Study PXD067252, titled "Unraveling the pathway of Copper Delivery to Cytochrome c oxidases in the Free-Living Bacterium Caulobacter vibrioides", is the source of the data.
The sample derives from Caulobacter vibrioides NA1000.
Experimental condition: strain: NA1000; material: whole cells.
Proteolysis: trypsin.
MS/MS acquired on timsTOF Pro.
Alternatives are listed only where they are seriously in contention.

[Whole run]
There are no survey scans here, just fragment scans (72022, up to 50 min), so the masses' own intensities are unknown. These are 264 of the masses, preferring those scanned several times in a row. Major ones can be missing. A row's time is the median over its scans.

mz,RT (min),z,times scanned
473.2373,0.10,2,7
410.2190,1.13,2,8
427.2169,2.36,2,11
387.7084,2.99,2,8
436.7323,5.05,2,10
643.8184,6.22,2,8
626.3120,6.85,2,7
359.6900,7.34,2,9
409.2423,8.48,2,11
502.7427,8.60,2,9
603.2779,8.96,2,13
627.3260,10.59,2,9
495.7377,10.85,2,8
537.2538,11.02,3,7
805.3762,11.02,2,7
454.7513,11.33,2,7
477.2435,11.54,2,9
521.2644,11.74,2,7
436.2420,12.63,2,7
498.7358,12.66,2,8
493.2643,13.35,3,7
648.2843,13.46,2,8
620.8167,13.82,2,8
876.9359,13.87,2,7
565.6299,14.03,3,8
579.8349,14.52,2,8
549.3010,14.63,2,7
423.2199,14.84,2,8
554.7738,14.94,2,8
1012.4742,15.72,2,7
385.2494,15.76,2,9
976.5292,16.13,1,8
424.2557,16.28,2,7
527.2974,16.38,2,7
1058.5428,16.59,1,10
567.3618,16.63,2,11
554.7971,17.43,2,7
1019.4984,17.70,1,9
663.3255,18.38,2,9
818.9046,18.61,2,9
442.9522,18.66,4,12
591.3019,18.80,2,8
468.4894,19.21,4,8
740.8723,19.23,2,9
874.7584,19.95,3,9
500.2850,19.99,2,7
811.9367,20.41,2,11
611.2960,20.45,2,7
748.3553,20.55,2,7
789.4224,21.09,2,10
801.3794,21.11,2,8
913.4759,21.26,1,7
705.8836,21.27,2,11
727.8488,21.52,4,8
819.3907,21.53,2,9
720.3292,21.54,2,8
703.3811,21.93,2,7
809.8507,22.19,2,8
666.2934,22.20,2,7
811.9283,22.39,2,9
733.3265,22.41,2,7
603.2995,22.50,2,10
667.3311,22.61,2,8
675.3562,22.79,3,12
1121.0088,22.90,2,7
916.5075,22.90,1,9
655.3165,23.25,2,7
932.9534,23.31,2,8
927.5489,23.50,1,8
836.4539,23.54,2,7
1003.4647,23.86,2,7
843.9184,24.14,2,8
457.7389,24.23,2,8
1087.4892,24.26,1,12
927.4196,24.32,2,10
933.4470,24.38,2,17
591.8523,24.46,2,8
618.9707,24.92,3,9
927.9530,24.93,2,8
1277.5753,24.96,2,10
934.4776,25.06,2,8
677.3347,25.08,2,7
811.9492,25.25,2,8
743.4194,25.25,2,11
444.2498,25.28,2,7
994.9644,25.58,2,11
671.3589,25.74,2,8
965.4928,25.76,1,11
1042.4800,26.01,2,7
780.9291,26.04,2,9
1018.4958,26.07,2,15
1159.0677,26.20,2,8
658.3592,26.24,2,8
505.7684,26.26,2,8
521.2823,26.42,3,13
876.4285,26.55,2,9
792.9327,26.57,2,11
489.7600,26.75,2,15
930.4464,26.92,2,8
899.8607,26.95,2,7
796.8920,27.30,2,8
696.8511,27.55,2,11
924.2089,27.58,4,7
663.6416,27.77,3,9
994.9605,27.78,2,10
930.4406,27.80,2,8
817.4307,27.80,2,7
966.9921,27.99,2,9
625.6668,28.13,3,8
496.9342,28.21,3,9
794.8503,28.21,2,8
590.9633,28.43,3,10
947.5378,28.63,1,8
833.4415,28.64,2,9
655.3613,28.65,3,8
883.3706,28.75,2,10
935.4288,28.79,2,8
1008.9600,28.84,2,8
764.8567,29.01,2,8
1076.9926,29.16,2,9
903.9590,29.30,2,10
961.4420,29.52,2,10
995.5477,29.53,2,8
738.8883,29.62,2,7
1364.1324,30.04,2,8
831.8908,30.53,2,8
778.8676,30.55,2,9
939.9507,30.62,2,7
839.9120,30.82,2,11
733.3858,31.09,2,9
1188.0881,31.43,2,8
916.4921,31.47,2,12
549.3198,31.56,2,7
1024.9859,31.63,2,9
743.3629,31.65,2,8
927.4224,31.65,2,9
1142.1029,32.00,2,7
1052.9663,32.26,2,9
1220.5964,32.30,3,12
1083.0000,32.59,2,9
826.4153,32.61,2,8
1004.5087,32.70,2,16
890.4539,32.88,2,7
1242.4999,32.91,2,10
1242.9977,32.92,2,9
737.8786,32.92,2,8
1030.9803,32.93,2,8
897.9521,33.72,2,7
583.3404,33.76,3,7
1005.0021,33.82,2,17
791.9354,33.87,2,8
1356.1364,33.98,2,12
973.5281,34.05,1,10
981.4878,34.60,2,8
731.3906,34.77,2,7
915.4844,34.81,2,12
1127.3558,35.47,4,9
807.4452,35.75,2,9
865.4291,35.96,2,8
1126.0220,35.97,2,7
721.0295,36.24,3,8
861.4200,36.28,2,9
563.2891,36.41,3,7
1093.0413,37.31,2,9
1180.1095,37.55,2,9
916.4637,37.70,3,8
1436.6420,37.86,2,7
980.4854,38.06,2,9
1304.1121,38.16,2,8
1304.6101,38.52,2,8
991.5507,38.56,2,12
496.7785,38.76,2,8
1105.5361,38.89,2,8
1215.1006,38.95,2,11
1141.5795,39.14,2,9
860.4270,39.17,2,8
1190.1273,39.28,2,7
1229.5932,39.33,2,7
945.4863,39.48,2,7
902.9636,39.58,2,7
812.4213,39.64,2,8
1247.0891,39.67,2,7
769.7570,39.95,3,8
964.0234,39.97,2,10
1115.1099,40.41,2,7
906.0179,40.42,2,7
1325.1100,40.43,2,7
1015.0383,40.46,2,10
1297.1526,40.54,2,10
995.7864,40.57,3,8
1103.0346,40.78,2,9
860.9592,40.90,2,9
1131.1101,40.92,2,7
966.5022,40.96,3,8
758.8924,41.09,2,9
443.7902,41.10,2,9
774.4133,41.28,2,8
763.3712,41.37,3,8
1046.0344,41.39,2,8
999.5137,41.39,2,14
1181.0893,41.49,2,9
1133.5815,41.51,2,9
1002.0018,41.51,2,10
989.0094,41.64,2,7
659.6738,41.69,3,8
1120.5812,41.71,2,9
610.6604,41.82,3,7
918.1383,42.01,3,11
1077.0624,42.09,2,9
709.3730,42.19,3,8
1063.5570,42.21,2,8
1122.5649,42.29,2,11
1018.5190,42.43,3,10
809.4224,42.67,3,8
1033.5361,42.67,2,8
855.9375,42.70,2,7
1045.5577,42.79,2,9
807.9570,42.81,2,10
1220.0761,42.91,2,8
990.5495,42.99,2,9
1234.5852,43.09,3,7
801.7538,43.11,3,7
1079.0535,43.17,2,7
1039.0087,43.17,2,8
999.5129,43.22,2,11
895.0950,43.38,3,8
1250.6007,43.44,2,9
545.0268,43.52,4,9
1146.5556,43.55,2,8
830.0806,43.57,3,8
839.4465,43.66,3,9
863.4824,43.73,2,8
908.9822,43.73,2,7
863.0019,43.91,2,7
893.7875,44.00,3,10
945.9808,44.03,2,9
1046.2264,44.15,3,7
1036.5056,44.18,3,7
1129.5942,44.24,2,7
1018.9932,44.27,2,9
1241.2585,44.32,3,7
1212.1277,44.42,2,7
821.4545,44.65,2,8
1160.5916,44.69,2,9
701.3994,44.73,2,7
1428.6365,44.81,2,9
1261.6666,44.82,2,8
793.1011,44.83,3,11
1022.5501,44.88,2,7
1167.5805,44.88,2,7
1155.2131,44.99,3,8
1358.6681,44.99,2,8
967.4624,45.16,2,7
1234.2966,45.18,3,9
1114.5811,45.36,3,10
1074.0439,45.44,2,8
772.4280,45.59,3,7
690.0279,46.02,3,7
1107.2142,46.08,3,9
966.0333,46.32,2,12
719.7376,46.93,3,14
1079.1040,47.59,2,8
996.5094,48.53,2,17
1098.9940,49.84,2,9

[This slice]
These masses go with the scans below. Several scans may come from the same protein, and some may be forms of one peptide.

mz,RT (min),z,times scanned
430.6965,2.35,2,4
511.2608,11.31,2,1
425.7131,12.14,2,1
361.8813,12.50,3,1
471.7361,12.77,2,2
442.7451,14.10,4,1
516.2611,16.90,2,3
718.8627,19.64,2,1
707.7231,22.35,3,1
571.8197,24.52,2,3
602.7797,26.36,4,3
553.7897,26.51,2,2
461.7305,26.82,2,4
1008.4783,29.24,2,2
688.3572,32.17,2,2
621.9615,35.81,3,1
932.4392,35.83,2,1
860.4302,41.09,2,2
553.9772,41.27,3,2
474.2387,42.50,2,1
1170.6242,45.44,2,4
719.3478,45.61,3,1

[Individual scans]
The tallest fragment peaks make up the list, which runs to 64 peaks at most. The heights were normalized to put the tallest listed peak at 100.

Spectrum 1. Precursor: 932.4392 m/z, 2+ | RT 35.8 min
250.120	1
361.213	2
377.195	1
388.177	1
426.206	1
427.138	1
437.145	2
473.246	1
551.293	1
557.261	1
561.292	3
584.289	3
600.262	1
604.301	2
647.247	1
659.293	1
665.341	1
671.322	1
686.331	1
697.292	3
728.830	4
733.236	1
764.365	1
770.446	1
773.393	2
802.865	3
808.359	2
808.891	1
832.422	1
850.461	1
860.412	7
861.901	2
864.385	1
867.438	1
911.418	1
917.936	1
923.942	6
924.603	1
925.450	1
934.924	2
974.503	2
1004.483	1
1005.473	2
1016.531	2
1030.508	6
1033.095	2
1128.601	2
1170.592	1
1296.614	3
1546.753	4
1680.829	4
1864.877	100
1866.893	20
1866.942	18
Peaks accounted for:
361.213,y3 +VSR
561.292,y5 +AE
773.393,y7 +PD
860.412,y8 +S
1030.508,y10 +GL
584.289,y11++ +H
1296.614,y12 +E
728.830,y13++ +C(cam)
697.292,b5
1004.483,b8 +HGL
659.293,y6-NH3
923.942,prec-NH3++
Top hit: FLFC(cam)EHGLSPDAEVSR
ID confidence: 0.99

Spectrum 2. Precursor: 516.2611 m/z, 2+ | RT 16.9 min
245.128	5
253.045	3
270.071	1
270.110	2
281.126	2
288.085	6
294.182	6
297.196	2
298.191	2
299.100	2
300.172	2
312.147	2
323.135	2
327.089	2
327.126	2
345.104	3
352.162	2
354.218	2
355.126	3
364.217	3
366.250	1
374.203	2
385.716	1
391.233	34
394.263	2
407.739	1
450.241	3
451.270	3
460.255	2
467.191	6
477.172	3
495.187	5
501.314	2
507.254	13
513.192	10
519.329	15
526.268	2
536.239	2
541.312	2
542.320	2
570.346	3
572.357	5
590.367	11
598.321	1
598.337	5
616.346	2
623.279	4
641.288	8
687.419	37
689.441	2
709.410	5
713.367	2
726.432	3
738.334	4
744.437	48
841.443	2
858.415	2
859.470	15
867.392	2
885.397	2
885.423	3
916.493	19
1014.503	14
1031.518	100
Peaks accounted for:
294.182,y2 +FK
391.233,y3 +P
519.329,y4 +K
590.367,y5 +A
687.419,y6 +P
744.437,y7 +G
859.470,y8 +D
916.493,y9 +G
288.085,b3 +DGD
345.104,b4 +G
513.192,b6 +PA
641.288,b7 +K
738.334,b8 +P
885.423,b9 +F
374.203,y3-NH3
364.217,y7-NH3++
841.443,y8-H2O
450.241,y9-NH3++
270.071,b3-H2O
327.089,b4-H2O
495.187,b6-H2O
623.279,b7-H2O
312.147,b7-H2O++
867.392,b9-H2O
507.254,prec-H2O++
1031.518,prec
245.128,internal PF
270.110,internal DGP
541.312,internal PAKPF
Top hit: DGDGPAKPFK
ID confidence: 0.99

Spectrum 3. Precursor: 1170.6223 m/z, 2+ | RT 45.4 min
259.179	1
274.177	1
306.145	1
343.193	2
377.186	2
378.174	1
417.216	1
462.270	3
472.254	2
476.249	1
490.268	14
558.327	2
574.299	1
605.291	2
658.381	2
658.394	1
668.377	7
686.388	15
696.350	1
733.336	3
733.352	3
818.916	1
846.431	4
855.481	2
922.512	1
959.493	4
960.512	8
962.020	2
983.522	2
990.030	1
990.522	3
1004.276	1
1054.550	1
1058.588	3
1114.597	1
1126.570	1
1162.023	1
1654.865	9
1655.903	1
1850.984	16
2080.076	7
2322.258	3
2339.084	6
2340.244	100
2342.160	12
Peaks accounted for:
476.249,y4
605.291,y5 +E
733.352,y6 +Q
846.431,y7 +I
1058.588,y9 +VI
1654.865,y15
1850.984,y17 +PV
990.030,y19++ +GA
2080.076,y20 +T
490.268,b5
686.388,b7 +PV
983.522,b10 +PAE
1054.550,b11 +A
472.254,b5-H2O
668.377,b7-H2O
462.270,a5
658.394,a7
2340.244,prec
306.145,internal FTG
377.186,internal FTGA
Top hit: IFTGAPVPAEADLVIIQEEATR
ID confidence: 0.99

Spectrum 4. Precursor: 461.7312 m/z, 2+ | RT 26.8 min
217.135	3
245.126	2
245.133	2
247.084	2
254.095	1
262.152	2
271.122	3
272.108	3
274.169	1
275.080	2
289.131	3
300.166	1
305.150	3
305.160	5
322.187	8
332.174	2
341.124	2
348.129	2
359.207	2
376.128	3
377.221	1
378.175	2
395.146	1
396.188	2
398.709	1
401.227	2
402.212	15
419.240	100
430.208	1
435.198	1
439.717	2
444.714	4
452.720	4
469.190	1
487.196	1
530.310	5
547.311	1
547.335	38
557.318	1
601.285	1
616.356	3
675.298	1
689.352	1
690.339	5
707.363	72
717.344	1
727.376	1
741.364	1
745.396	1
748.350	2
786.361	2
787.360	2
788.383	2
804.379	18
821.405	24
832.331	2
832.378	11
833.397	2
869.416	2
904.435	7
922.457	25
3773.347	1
Peaks accounted for: no ion series assigned
Top hit: unknown

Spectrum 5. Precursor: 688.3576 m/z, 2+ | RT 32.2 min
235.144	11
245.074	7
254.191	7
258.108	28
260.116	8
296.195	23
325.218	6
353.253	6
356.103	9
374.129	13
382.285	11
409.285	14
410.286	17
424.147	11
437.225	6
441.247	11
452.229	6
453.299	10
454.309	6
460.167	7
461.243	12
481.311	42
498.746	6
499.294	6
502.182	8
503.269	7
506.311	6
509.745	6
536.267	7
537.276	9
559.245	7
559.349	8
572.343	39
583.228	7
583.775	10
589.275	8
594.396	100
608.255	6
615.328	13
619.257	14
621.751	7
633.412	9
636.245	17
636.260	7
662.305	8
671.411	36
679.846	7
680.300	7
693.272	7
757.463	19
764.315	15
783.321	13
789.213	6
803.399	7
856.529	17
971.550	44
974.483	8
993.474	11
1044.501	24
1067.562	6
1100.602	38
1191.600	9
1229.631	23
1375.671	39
Peaks accounted for:
619.257,y6
481.311,b5
594.396,b6 +I
757.463,b7 +Y
856.529,b8 +V
971.550,b9 +D
1100.602,b10 +E
1229.631,b11 +E
615.328,b11++
258.108,y3-H2O
502.182,y5-H2O
764.315,y7-H2O
679.846,prec-NH3++
296.195,internal PVV
572.343,internal PVVIY
671.411,internal PVVIYV
Top hit: GKPVVIYVDEEGA
ID confidence: 0.99

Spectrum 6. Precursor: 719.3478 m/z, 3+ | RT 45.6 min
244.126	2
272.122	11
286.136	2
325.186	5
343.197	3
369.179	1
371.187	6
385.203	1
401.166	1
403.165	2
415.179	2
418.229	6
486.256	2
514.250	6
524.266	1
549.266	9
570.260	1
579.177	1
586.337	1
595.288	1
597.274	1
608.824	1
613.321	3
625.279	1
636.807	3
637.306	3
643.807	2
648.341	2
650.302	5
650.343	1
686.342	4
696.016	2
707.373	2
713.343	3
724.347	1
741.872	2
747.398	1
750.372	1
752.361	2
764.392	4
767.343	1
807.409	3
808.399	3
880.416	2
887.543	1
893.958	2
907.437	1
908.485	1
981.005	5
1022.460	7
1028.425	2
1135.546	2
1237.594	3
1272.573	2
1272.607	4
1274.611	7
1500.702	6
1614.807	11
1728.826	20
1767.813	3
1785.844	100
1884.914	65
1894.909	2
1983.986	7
Peaks accounted for:
418.229,y4
549.266,y5 +M
648.341,y6 +V
747.398,y7 +V
907.437,y8 +C(cam)
1022.460,y9 +D
1135.546,y10 +L
1272.607,y11 +H
636.807,y11++
686.342,y12++ +V
1500.702,y13 +E
807.409,y14++ +I
1728.826,y15 +D
1785.844,y16 +G
1884.914,y17 +V
1983.986,y18 +V
272.122,b3 +GDV
371.187,b4 +V
343.197,y3-H2O
244.126,a3
713.343,prec-H2O+++
403.165,internal VMGD
415.179,internal GDIE
637.306,y11++ M+1
Top hit: GDVVGDIEVHLDC(cam)VVMGDVK
ID confidence: 0.99

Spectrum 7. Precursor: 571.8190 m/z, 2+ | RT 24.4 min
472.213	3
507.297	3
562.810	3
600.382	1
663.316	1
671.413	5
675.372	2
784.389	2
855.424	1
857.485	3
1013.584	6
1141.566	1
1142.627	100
Peaks accounted for:
600.382,y5
671.413,y6 +A
857.485,y8 +AD
1013.584,y9 +R
507.297,y9++
472.213,b4
784.389,b7 +ALQ
855.424,b8 +A
562.810,prec-H2O++
1142.627,prec
Top hit: ERADALQALR
ID confidence: 0.99

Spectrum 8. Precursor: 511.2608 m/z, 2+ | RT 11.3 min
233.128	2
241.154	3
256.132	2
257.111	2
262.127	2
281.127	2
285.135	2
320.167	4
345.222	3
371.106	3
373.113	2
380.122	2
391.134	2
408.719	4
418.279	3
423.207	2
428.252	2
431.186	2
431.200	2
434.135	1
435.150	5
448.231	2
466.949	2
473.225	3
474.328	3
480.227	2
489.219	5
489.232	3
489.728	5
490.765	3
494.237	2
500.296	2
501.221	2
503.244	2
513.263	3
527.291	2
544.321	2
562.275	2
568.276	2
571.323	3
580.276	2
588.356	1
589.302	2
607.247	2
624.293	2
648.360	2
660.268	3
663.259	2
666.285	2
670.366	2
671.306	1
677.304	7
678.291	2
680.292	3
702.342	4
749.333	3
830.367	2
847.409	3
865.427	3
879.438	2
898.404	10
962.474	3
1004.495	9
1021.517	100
Peaks accounted for:
345.222,y3 +AVR
702.342,y6 +QND
865.427,y7 +Y
320.167,b2 +RY
448.231,b3 +Q
562.275,b4 +N
677.304,b5 +D
847.409,b7 +AV
431.200,b3-NH3
660.268,b5-NH3
830.367,b7-NH3
1021.517,prec
Top hit: RYQNDAVR
ID confidence: 0.90

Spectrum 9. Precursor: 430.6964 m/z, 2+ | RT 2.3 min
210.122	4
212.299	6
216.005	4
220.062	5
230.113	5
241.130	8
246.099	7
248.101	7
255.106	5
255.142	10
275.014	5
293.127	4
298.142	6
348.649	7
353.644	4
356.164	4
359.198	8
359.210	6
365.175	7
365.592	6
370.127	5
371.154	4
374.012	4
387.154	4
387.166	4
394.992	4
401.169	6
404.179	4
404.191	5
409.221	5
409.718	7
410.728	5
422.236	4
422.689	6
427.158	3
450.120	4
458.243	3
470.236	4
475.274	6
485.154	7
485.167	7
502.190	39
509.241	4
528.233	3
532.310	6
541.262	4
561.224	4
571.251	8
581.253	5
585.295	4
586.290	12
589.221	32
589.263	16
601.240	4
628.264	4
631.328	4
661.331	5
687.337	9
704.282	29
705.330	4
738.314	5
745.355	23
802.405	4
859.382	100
Peaks accounted for:
359.198,y3 +SPR
589.263,y5 +DD
745.355,y6 +R
387.166,b3 +DRD
502.190,b4 +D
589.221,b5 +S
255.142,y2-NH3
571.251,y5-H2O
255.106,b2-NH3
485.167,b4-NH3
561.224,a5
Top hit: DRDDSPR
ID confidence: 0.99

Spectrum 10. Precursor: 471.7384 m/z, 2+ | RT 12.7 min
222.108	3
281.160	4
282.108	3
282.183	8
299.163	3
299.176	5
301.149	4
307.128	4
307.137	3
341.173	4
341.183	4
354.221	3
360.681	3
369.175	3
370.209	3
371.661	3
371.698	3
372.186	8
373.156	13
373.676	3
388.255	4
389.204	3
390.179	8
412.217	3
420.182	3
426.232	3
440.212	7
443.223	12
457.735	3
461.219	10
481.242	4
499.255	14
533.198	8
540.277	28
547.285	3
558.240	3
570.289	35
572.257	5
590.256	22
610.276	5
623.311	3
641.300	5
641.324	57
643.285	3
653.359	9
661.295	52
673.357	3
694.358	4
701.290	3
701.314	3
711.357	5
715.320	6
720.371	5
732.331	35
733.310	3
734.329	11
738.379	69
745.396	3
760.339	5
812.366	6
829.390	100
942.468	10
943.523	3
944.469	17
Peaks accounted for:
732.331,y6
829.390,y7 +P
570.289,b5
641.324,b6 +A
738.379,b7 +P
623.311,b6-H2O
720.371,b7-H2O
942.468,prec
Top hit: LPDPFAPW
ID confidence: 0.90

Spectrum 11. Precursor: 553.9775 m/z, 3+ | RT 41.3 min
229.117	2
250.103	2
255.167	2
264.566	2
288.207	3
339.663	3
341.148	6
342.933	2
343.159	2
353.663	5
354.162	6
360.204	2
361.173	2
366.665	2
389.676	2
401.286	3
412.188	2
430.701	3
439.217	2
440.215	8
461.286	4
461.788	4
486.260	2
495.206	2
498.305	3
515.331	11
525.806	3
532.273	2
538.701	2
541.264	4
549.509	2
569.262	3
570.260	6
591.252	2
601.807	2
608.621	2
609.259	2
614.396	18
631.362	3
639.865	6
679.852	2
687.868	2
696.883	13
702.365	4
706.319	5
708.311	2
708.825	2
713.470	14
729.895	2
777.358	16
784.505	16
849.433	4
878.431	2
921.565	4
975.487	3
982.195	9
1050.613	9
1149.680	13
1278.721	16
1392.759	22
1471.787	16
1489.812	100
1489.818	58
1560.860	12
Peaks accounted for:
288.207,y2 +LR
401.286,y3 +L
515.331,y4 +N
614.396,y5 +V
713.470,y6 +V
784.505,y7 +A
921.565,y8 +H
461.286,y8++
1050.613,y9 +E
525.806,y9++
1149.680,y10 +V
1278.721,y11 +E
639.865,y11++
1392.759,y12 +N
696.883,y12++
1489.812,y13 +P
1560.860,y14 +A
498.305,y4-NH3
687.868,y12-H2O++
1471.787,y13-H2O
229.117,internal EV
341.148,internal PNE
343.159,internal NEV
440.215,internal PNEV
706.319,internal PNEVEH
461.788,y8++ M+1
Top hit: VAPNEVEHAVVNLLR
ID confidence: 0.99

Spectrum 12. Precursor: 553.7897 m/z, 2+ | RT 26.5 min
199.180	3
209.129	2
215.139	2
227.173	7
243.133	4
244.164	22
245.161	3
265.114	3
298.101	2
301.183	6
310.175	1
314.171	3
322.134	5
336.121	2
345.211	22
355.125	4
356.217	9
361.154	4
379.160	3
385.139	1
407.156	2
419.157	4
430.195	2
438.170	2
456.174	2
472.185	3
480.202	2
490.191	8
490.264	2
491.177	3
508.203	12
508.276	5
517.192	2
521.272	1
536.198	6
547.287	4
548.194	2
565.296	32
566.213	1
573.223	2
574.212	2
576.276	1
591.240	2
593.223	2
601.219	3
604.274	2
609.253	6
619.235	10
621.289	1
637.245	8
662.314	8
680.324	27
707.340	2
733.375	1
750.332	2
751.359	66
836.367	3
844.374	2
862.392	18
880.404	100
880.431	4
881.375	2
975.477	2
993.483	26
Peaks accounted for:
244.164,y2 +PK
345.211,y3 +T
508.276,y4 +Y
565.296,y5 +G
680.324,y6 +D
751.359,y7 +A
880.404,y8 +E
993.483,y9 +L
227.173,b2 +LL
356.217,b3 +E
490.264,y4-H2O
547.287,y5-H2O
662.314,y6-H2O
862.392,y8-H2O
975.477,y9-H2O
199.180,a2
215.139,internal LE-CO
243.133,internal LE
314.171,internal LEA
407.156,internal ADGY
Top hit: LLEADGYTPK
ID confidence: 0.99

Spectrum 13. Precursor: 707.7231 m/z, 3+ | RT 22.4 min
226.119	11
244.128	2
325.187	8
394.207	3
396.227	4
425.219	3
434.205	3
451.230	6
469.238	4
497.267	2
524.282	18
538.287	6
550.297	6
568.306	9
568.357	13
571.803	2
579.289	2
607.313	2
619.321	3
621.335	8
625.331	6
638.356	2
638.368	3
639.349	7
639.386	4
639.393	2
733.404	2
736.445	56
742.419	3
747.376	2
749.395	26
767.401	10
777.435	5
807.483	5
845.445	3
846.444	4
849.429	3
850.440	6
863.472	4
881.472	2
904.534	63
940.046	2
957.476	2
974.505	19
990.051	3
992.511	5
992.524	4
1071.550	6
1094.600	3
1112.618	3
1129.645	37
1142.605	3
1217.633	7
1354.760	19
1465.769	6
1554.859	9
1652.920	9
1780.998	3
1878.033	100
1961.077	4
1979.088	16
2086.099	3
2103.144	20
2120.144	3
Peaks accounted for:
568.357,y5
639.393,y6 +A
736.445,y7 +P
807.483,y8 +A
904.534,y9 +P
1129.645,y11 +PQ
1354.760,y13 +PQ
777.435,y15++ +AQ
1652.920,y16 +V
1780.998,y17 +Q
1979.088,y19 +TP
990.051,y19++
244.128,b3 +AAT
469.238,b5 +PQ
568.306,b6 +V
639.349,b7 +A
767.401,b8 +Q
992.511,b10 +PQ
1217.633,b12 +PQ
1878.033,b19
1112.618,y11-NH3
733.404,y14-NH3++
1961.077,y19-H2O
226.119,b3-H2O
451.230,b5-H2O
550.297,b6-H2O
621.335,b7-H2O
749.395,b8-H2O
846.444,b9-H2O
974.505,b10-H2O
1071.550,b11-H2O
1465.769,b15-NH3
325.187,internal PQV
394.207,internal PQPA
396.227,internal PQVA
524.282,internal PQVAQ
619.321,internal PQPQPA
Top hit: AATPQVAQPQPQPAPAPARPK
ID confidence: 0.99

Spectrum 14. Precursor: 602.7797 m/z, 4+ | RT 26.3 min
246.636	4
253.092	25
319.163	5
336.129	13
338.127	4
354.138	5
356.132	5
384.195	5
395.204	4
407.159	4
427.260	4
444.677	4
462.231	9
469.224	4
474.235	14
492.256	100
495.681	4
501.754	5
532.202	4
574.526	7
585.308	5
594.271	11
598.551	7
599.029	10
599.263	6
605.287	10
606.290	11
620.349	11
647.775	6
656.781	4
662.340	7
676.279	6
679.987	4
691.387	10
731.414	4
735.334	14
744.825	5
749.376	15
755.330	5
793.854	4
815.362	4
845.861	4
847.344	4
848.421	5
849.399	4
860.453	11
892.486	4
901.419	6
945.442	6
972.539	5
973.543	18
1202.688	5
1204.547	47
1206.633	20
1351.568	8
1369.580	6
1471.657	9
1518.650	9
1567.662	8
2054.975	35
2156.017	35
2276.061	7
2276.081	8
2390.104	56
Peaks accounted for:
395.204,y3 +YGR
492.256,y4 +P
246.636,y4++
620.349,y5 +K
691.387,y6 +A
606.290,y11++
901.419,y17++
2054.975,y19 +PR
2156.017,y20 +T
253.092,b2 +DH
354.138,b3 +T
599.263,b11++
656.781,b12++ +D
1369.580,b13 +G
2276.061,y21-NH3
336.129,b3-H2O
647.775,b12-H2O++
1351.568,b13-H2O
676.279,b13-H2O++
1204.547,prec++
407.159,internal SFGD
Top hit: DHTPRPSSFGDDGFSNAKPYGR
ID confidence: 0.90

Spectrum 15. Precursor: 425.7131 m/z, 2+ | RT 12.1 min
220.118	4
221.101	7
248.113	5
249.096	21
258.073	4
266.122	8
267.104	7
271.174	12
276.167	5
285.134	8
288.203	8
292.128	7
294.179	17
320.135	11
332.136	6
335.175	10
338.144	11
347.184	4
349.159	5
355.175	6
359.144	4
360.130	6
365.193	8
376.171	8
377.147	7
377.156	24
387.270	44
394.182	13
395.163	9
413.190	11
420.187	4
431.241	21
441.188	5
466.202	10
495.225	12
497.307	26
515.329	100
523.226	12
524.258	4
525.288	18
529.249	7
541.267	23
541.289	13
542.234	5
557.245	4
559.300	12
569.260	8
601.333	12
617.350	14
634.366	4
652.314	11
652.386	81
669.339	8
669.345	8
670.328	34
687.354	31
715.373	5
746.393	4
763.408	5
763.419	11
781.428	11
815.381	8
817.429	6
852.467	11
Peaks accounted for: no ion series assigned
Top hit: unassigned

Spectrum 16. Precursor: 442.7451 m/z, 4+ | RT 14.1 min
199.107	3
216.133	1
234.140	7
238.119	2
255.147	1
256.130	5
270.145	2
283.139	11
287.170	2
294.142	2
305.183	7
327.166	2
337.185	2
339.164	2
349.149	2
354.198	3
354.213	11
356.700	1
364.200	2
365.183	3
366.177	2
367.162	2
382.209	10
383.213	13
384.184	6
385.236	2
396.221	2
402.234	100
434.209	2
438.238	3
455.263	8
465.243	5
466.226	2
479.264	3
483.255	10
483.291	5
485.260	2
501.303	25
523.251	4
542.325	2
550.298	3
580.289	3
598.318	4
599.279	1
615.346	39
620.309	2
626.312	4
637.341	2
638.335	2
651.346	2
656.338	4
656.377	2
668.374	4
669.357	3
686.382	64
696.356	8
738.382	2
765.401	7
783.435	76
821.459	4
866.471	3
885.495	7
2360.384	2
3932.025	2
Peaks accounted for: no ion series assigned
Top hit: no confident match

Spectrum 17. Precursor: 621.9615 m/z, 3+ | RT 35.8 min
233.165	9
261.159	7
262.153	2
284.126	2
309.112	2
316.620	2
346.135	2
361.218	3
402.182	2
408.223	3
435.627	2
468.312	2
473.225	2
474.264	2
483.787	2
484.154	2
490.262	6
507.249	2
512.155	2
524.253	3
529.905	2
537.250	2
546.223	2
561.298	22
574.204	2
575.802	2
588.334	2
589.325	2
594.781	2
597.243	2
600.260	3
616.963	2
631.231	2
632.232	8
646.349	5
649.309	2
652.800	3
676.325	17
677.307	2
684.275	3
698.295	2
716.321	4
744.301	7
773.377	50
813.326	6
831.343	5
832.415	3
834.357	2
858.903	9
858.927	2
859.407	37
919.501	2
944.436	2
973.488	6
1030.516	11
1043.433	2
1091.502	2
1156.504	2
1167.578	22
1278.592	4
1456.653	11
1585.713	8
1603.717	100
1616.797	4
The same neutral mass as scan 1, at another charge and at about the same time. The peaks in common include that scan's y3, y5, y7 and y10.
Peaks accounted for:
262.153,y2 +SR
361.218,y3 +V
490.262,y4 +E
561.298,y5 +A
676.325,y6 +D
773.377,y7 +P
973.488,y9 +LS
1030.516,y10 +G
1167.578,y11 +H
1456.653,y13 +C(cam)E
1603.717,y14 +F
858.903,y15++ +L
261.159,b2 +FL
408.223,b3 +F
834.357,b6 +C(cam)EH
1091.502,b9 +GLS
594.781,b10++ +P
507.249,y10-NH3++
1278.592,y12-H2O
1585.713,y14-H2O
537.250,b9-H2O++
233.165,a2
284.126,internal PDA
574.204,internal FC(cam)EH
Top hit: FLFC(cam)EHGLSPDAEVSR
ID confidence: 0.99

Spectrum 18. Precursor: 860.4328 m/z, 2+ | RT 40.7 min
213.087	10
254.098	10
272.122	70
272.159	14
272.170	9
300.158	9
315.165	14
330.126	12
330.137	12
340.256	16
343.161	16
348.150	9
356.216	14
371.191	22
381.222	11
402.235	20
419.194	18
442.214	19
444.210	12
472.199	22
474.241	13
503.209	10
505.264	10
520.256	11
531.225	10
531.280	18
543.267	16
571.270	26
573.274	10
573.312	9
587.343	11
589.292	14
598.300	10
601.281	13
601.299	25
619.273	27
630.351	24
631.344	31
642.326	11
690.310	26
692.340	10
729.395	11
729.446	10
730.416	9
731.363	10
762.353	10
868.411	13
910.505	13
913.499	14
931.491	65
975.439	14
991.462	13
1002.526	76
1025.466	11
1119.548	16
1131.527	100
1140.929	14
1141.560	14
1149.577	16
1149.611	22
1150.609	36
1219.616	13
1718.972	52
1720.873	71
Peaks accounted for:
402.235,y4
531.280,y5 +E
630.351,y6 +V
931.491,y9 +AMV
1002.526,y10 +A
1149.611,y11 +F
371.191,b4
571.270,b6 +AE
991.462,b10
913.499,y9-H2O
731.363,y14-NH3++
272.122,internal AAE
343.161,internal AAEA
419.194,internal AEFA
Top hit: VAAEAEFAAMVVETGPK
ID confidence: 0.99

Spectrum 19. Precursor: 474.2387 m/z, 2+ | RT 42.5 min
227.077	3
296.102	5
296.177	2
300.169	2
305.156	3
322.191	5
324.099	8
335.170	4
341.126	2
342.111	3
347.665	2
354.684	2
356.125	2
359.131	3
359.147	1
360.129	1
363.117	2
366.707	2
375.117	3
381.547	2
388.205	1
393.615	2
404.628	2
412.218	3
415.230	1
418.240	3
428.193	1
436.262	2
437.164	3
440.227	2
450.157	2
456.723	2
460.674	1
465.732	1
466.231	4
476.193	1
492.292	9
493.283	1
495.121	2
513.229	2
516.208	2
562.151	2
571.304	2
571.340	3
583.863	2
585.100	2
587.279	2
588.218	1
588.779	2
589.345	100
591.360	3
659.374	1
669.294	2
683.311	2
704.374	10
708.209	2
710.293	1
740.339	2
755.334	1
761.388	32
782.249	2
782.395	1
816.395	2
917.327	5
Peaks accounted for:
322.191,y2 +FR
492.292,y4 +GI
589.345,y5 +P
704.374,y6 +D
761.388,y7 +G
359.131,b3 +WGD
305.156,y2-NH3
418.240,y3-NH3
341.126,b3-H2O
465.732,prec-NH3++
415.230,internal PGIF
Top hit: WGDPGIFR
ID confidence: 0.99

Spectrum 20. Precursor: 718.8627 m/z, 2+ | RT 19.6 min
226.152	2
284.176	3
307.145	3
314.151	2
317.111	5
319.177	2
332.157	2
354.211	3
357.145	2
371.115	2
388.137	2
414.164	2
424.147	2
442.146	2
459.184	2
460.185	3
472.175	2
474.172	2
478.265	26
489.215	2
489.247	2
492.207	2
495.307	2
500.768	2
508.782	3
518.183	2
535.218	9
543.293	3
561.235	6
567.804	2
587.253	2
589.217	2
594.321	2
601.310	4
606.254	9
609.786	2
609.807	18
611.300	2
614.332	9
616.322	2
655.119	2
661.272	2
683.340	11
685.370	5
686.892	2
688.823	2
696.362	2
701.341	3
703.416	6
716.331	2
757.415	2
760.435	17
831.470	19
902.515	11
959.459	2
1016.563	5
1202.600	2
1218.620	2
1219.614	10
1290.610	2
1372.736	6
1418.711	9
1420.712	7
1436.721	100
Peaks accounted for:
478.265,y4
703.416,y6 +PK
760.435,y7 +G
831.470,y8 +A
902.515,y9 +A
1016.563,y10 +N
508.782,y10++
1218.620,y12 +SD
609.807,y12++
683.340,y13++ +F
535.218,b5
606.254,b6 +A
959.459,b10
1290.610,b13 +PYA
518.183,b5-NH3
589.217,b6-NH3
1436.721,prec
317.111,internal SDN
Top hit: AFSDNAAGPKPYAK
ID confidence: 0.99

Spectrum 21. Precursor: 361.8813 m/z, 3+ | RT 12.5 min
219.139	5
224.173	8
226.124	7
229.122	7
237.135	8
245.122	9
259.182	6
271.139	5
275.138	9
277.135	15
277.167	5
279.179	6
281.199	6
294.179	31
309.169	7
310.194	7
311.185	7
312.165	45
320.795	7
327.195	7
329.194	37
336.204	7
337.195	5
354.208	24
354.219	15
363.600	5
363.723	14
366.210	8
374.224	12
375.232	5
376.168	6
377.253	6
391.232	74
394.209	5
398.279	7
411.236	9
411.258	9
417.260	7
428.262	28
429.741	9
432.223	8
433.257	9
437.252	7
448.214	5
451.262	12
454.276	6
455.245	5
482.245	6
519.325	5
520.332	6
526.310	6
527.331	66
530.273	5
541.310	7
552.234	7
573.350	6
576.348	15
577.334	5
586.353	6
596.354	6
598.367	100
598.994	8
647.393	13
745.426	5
Peaks accounted for:
294.179,y2 +FK
391.232,y3 +P
519.325,y4 +K
576.348,y5 +G
647.393,y6 +A
437.252,b5
428.262,y8-NH3++
451.262,internal PAGKP
Top hit: PGGKPAGKPFK
ID confidence: 0.98

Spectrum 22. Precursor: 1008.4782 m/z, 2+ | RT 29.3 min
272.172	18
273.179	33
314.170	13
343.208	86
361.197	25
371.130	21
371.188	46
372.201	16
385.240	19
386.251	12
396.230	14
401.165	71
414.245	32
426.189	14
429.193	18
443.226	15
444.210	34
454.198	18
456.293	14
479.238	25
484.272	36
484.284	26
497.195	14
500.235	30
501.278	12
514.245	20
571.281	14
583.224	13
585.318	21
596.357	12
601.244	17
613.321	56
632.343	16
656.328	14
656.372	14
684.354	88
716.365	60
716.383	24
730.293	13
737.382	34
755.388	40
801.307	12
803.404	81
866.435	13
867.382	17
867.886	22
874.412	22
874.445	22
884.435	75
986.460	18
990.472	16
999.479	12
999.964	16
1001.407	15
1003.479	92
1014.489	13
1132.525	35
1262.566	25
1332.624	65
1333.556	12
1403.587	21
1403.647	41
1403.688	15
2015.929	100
Peaks accounted for:
272.172,y2 +PR
343.208,y3 +A
414.245,y4 +A
501.278,y5 +S
716.365,y7 +SQ
803.404,y8 +S
874.445,y9 +A
1003.479,y10 +E
1132.525,y11 +E
1332.624,y13 +AE
1403.647,y14 +A
484.272,b5
613.321,b6 +E
684.354,b7 +A
755.388,b8 +A
884.435,b9 +E
986.460,y10-NH3
737.382,b8-H2O
866.435,b9-H2O
999.479,prec-H2O++
999.964,prec-NH3++
314.170,internal LAE
401.165,internal AEAE
Top hit: VLAEAEAAEEEASSQSAAPR
ID confidence: 0.99

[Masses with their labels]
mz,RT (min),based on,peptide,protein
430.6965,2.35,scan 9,DRDDSPR,DEAD-box RNA helicase-like protein (A0A0H3C896)
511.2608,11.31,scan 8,RYQNDAVR,DEAD-box RNA helicase-like protein (A0A0H3C896)
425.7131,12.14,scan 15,not assigned,-
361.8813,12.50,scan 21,PGGKPAGKPFK,DEAD-box RNA helicase-like protein (A0A0H3C896)
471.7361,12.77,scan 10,LPDPFAPW,CobW C-terminal domain-containing protein (A0A258CYP7)
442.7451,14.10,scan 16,not assigned,-
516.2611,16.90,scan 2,DGDGPAKPFK,DEAD-box RNA helicase-like protein (A0A0H3C896)
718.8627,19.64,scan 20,AFSDNAAGPKPYAK,DEAD-box RNA helicase-like protein (A0A0H3C896)
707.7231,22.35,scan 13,AATPQVAQPQPQPAPAPARPK,bacB
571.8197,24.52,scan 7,ERADALQALR,DEAD-box RNA helicase-like protein (A0A0H3C896)
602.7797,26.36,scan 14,DHTPRPSSFGDDGFSNAKPYGR,DEAD-box RNA helicase-like protein (A0A0H3C896)
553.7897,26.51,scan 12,LLEADGYTPK,Metal-dependent hydrolase (A0A0H3C6G1)
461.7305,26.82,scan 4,not assigned,-
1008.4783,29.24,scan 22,VLAEAEAAEEEASSQSAAPR,LysR-family transcriptional regulator (A0A0H3C8B0)
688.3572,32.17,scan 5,GKPVVIYVDEEGA,Uncharacterized protein (A0A0H3C4Y4)
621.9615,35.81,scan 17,FLFC(cam)EHGLSPDAEVSR,S-adenosylmethionine-dependent methyltransferase (A0A0H3CFD5)
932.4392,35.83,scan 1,FLFC(cam)EHGLSPDAEVSR,S-adenosylmethionine-dependent methyltransferase (A0A0H3CFD5)
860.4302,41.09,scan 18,VAAEAEFAAMVVETGPK,fabZ
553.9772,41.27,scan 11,VAPNEVEHAVVNLLR,DEAD-box RNA helicase-like protein (A0A0H3C896)
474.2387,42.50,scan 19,WGDPGIFR,Metal-dependent hydrolase (A0A0H3C6G1)
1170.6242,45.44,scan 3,IFTGAPVPAEADLVIIQEEATR,Molybdopterin molybdenumtransferase (A0A0H3CCZ0)
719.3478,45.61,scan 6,GDVVGDIEVHLDC(cam)VVMGDVK,bacB

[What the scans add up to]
- Scans 2, 7, 8, 9, 11, 14, 20 and 21: 8 peptides of DEAD-box RNA helicase-like protein (CCNA_01546, A0A0H3C896). These scans cover residues 198-205, 225-239, 281-290, 579-585, 596-617, 686-699, 706-715 and 729-739 of its 741 residues.
- Scans 6 and 13: 2 peptides of Bactofilin B BacB (bacB, A0A0H3CDZ6). These scans cover residues 22-42 and 55-74 of its 180 residues.
- Scans 12 and 19: 2 peptides of Metal-dependent hydrolase (CCNA_01406, A0A0H3C6G1). These scans cover residues 219-228 and 239-246 of its 285 residues.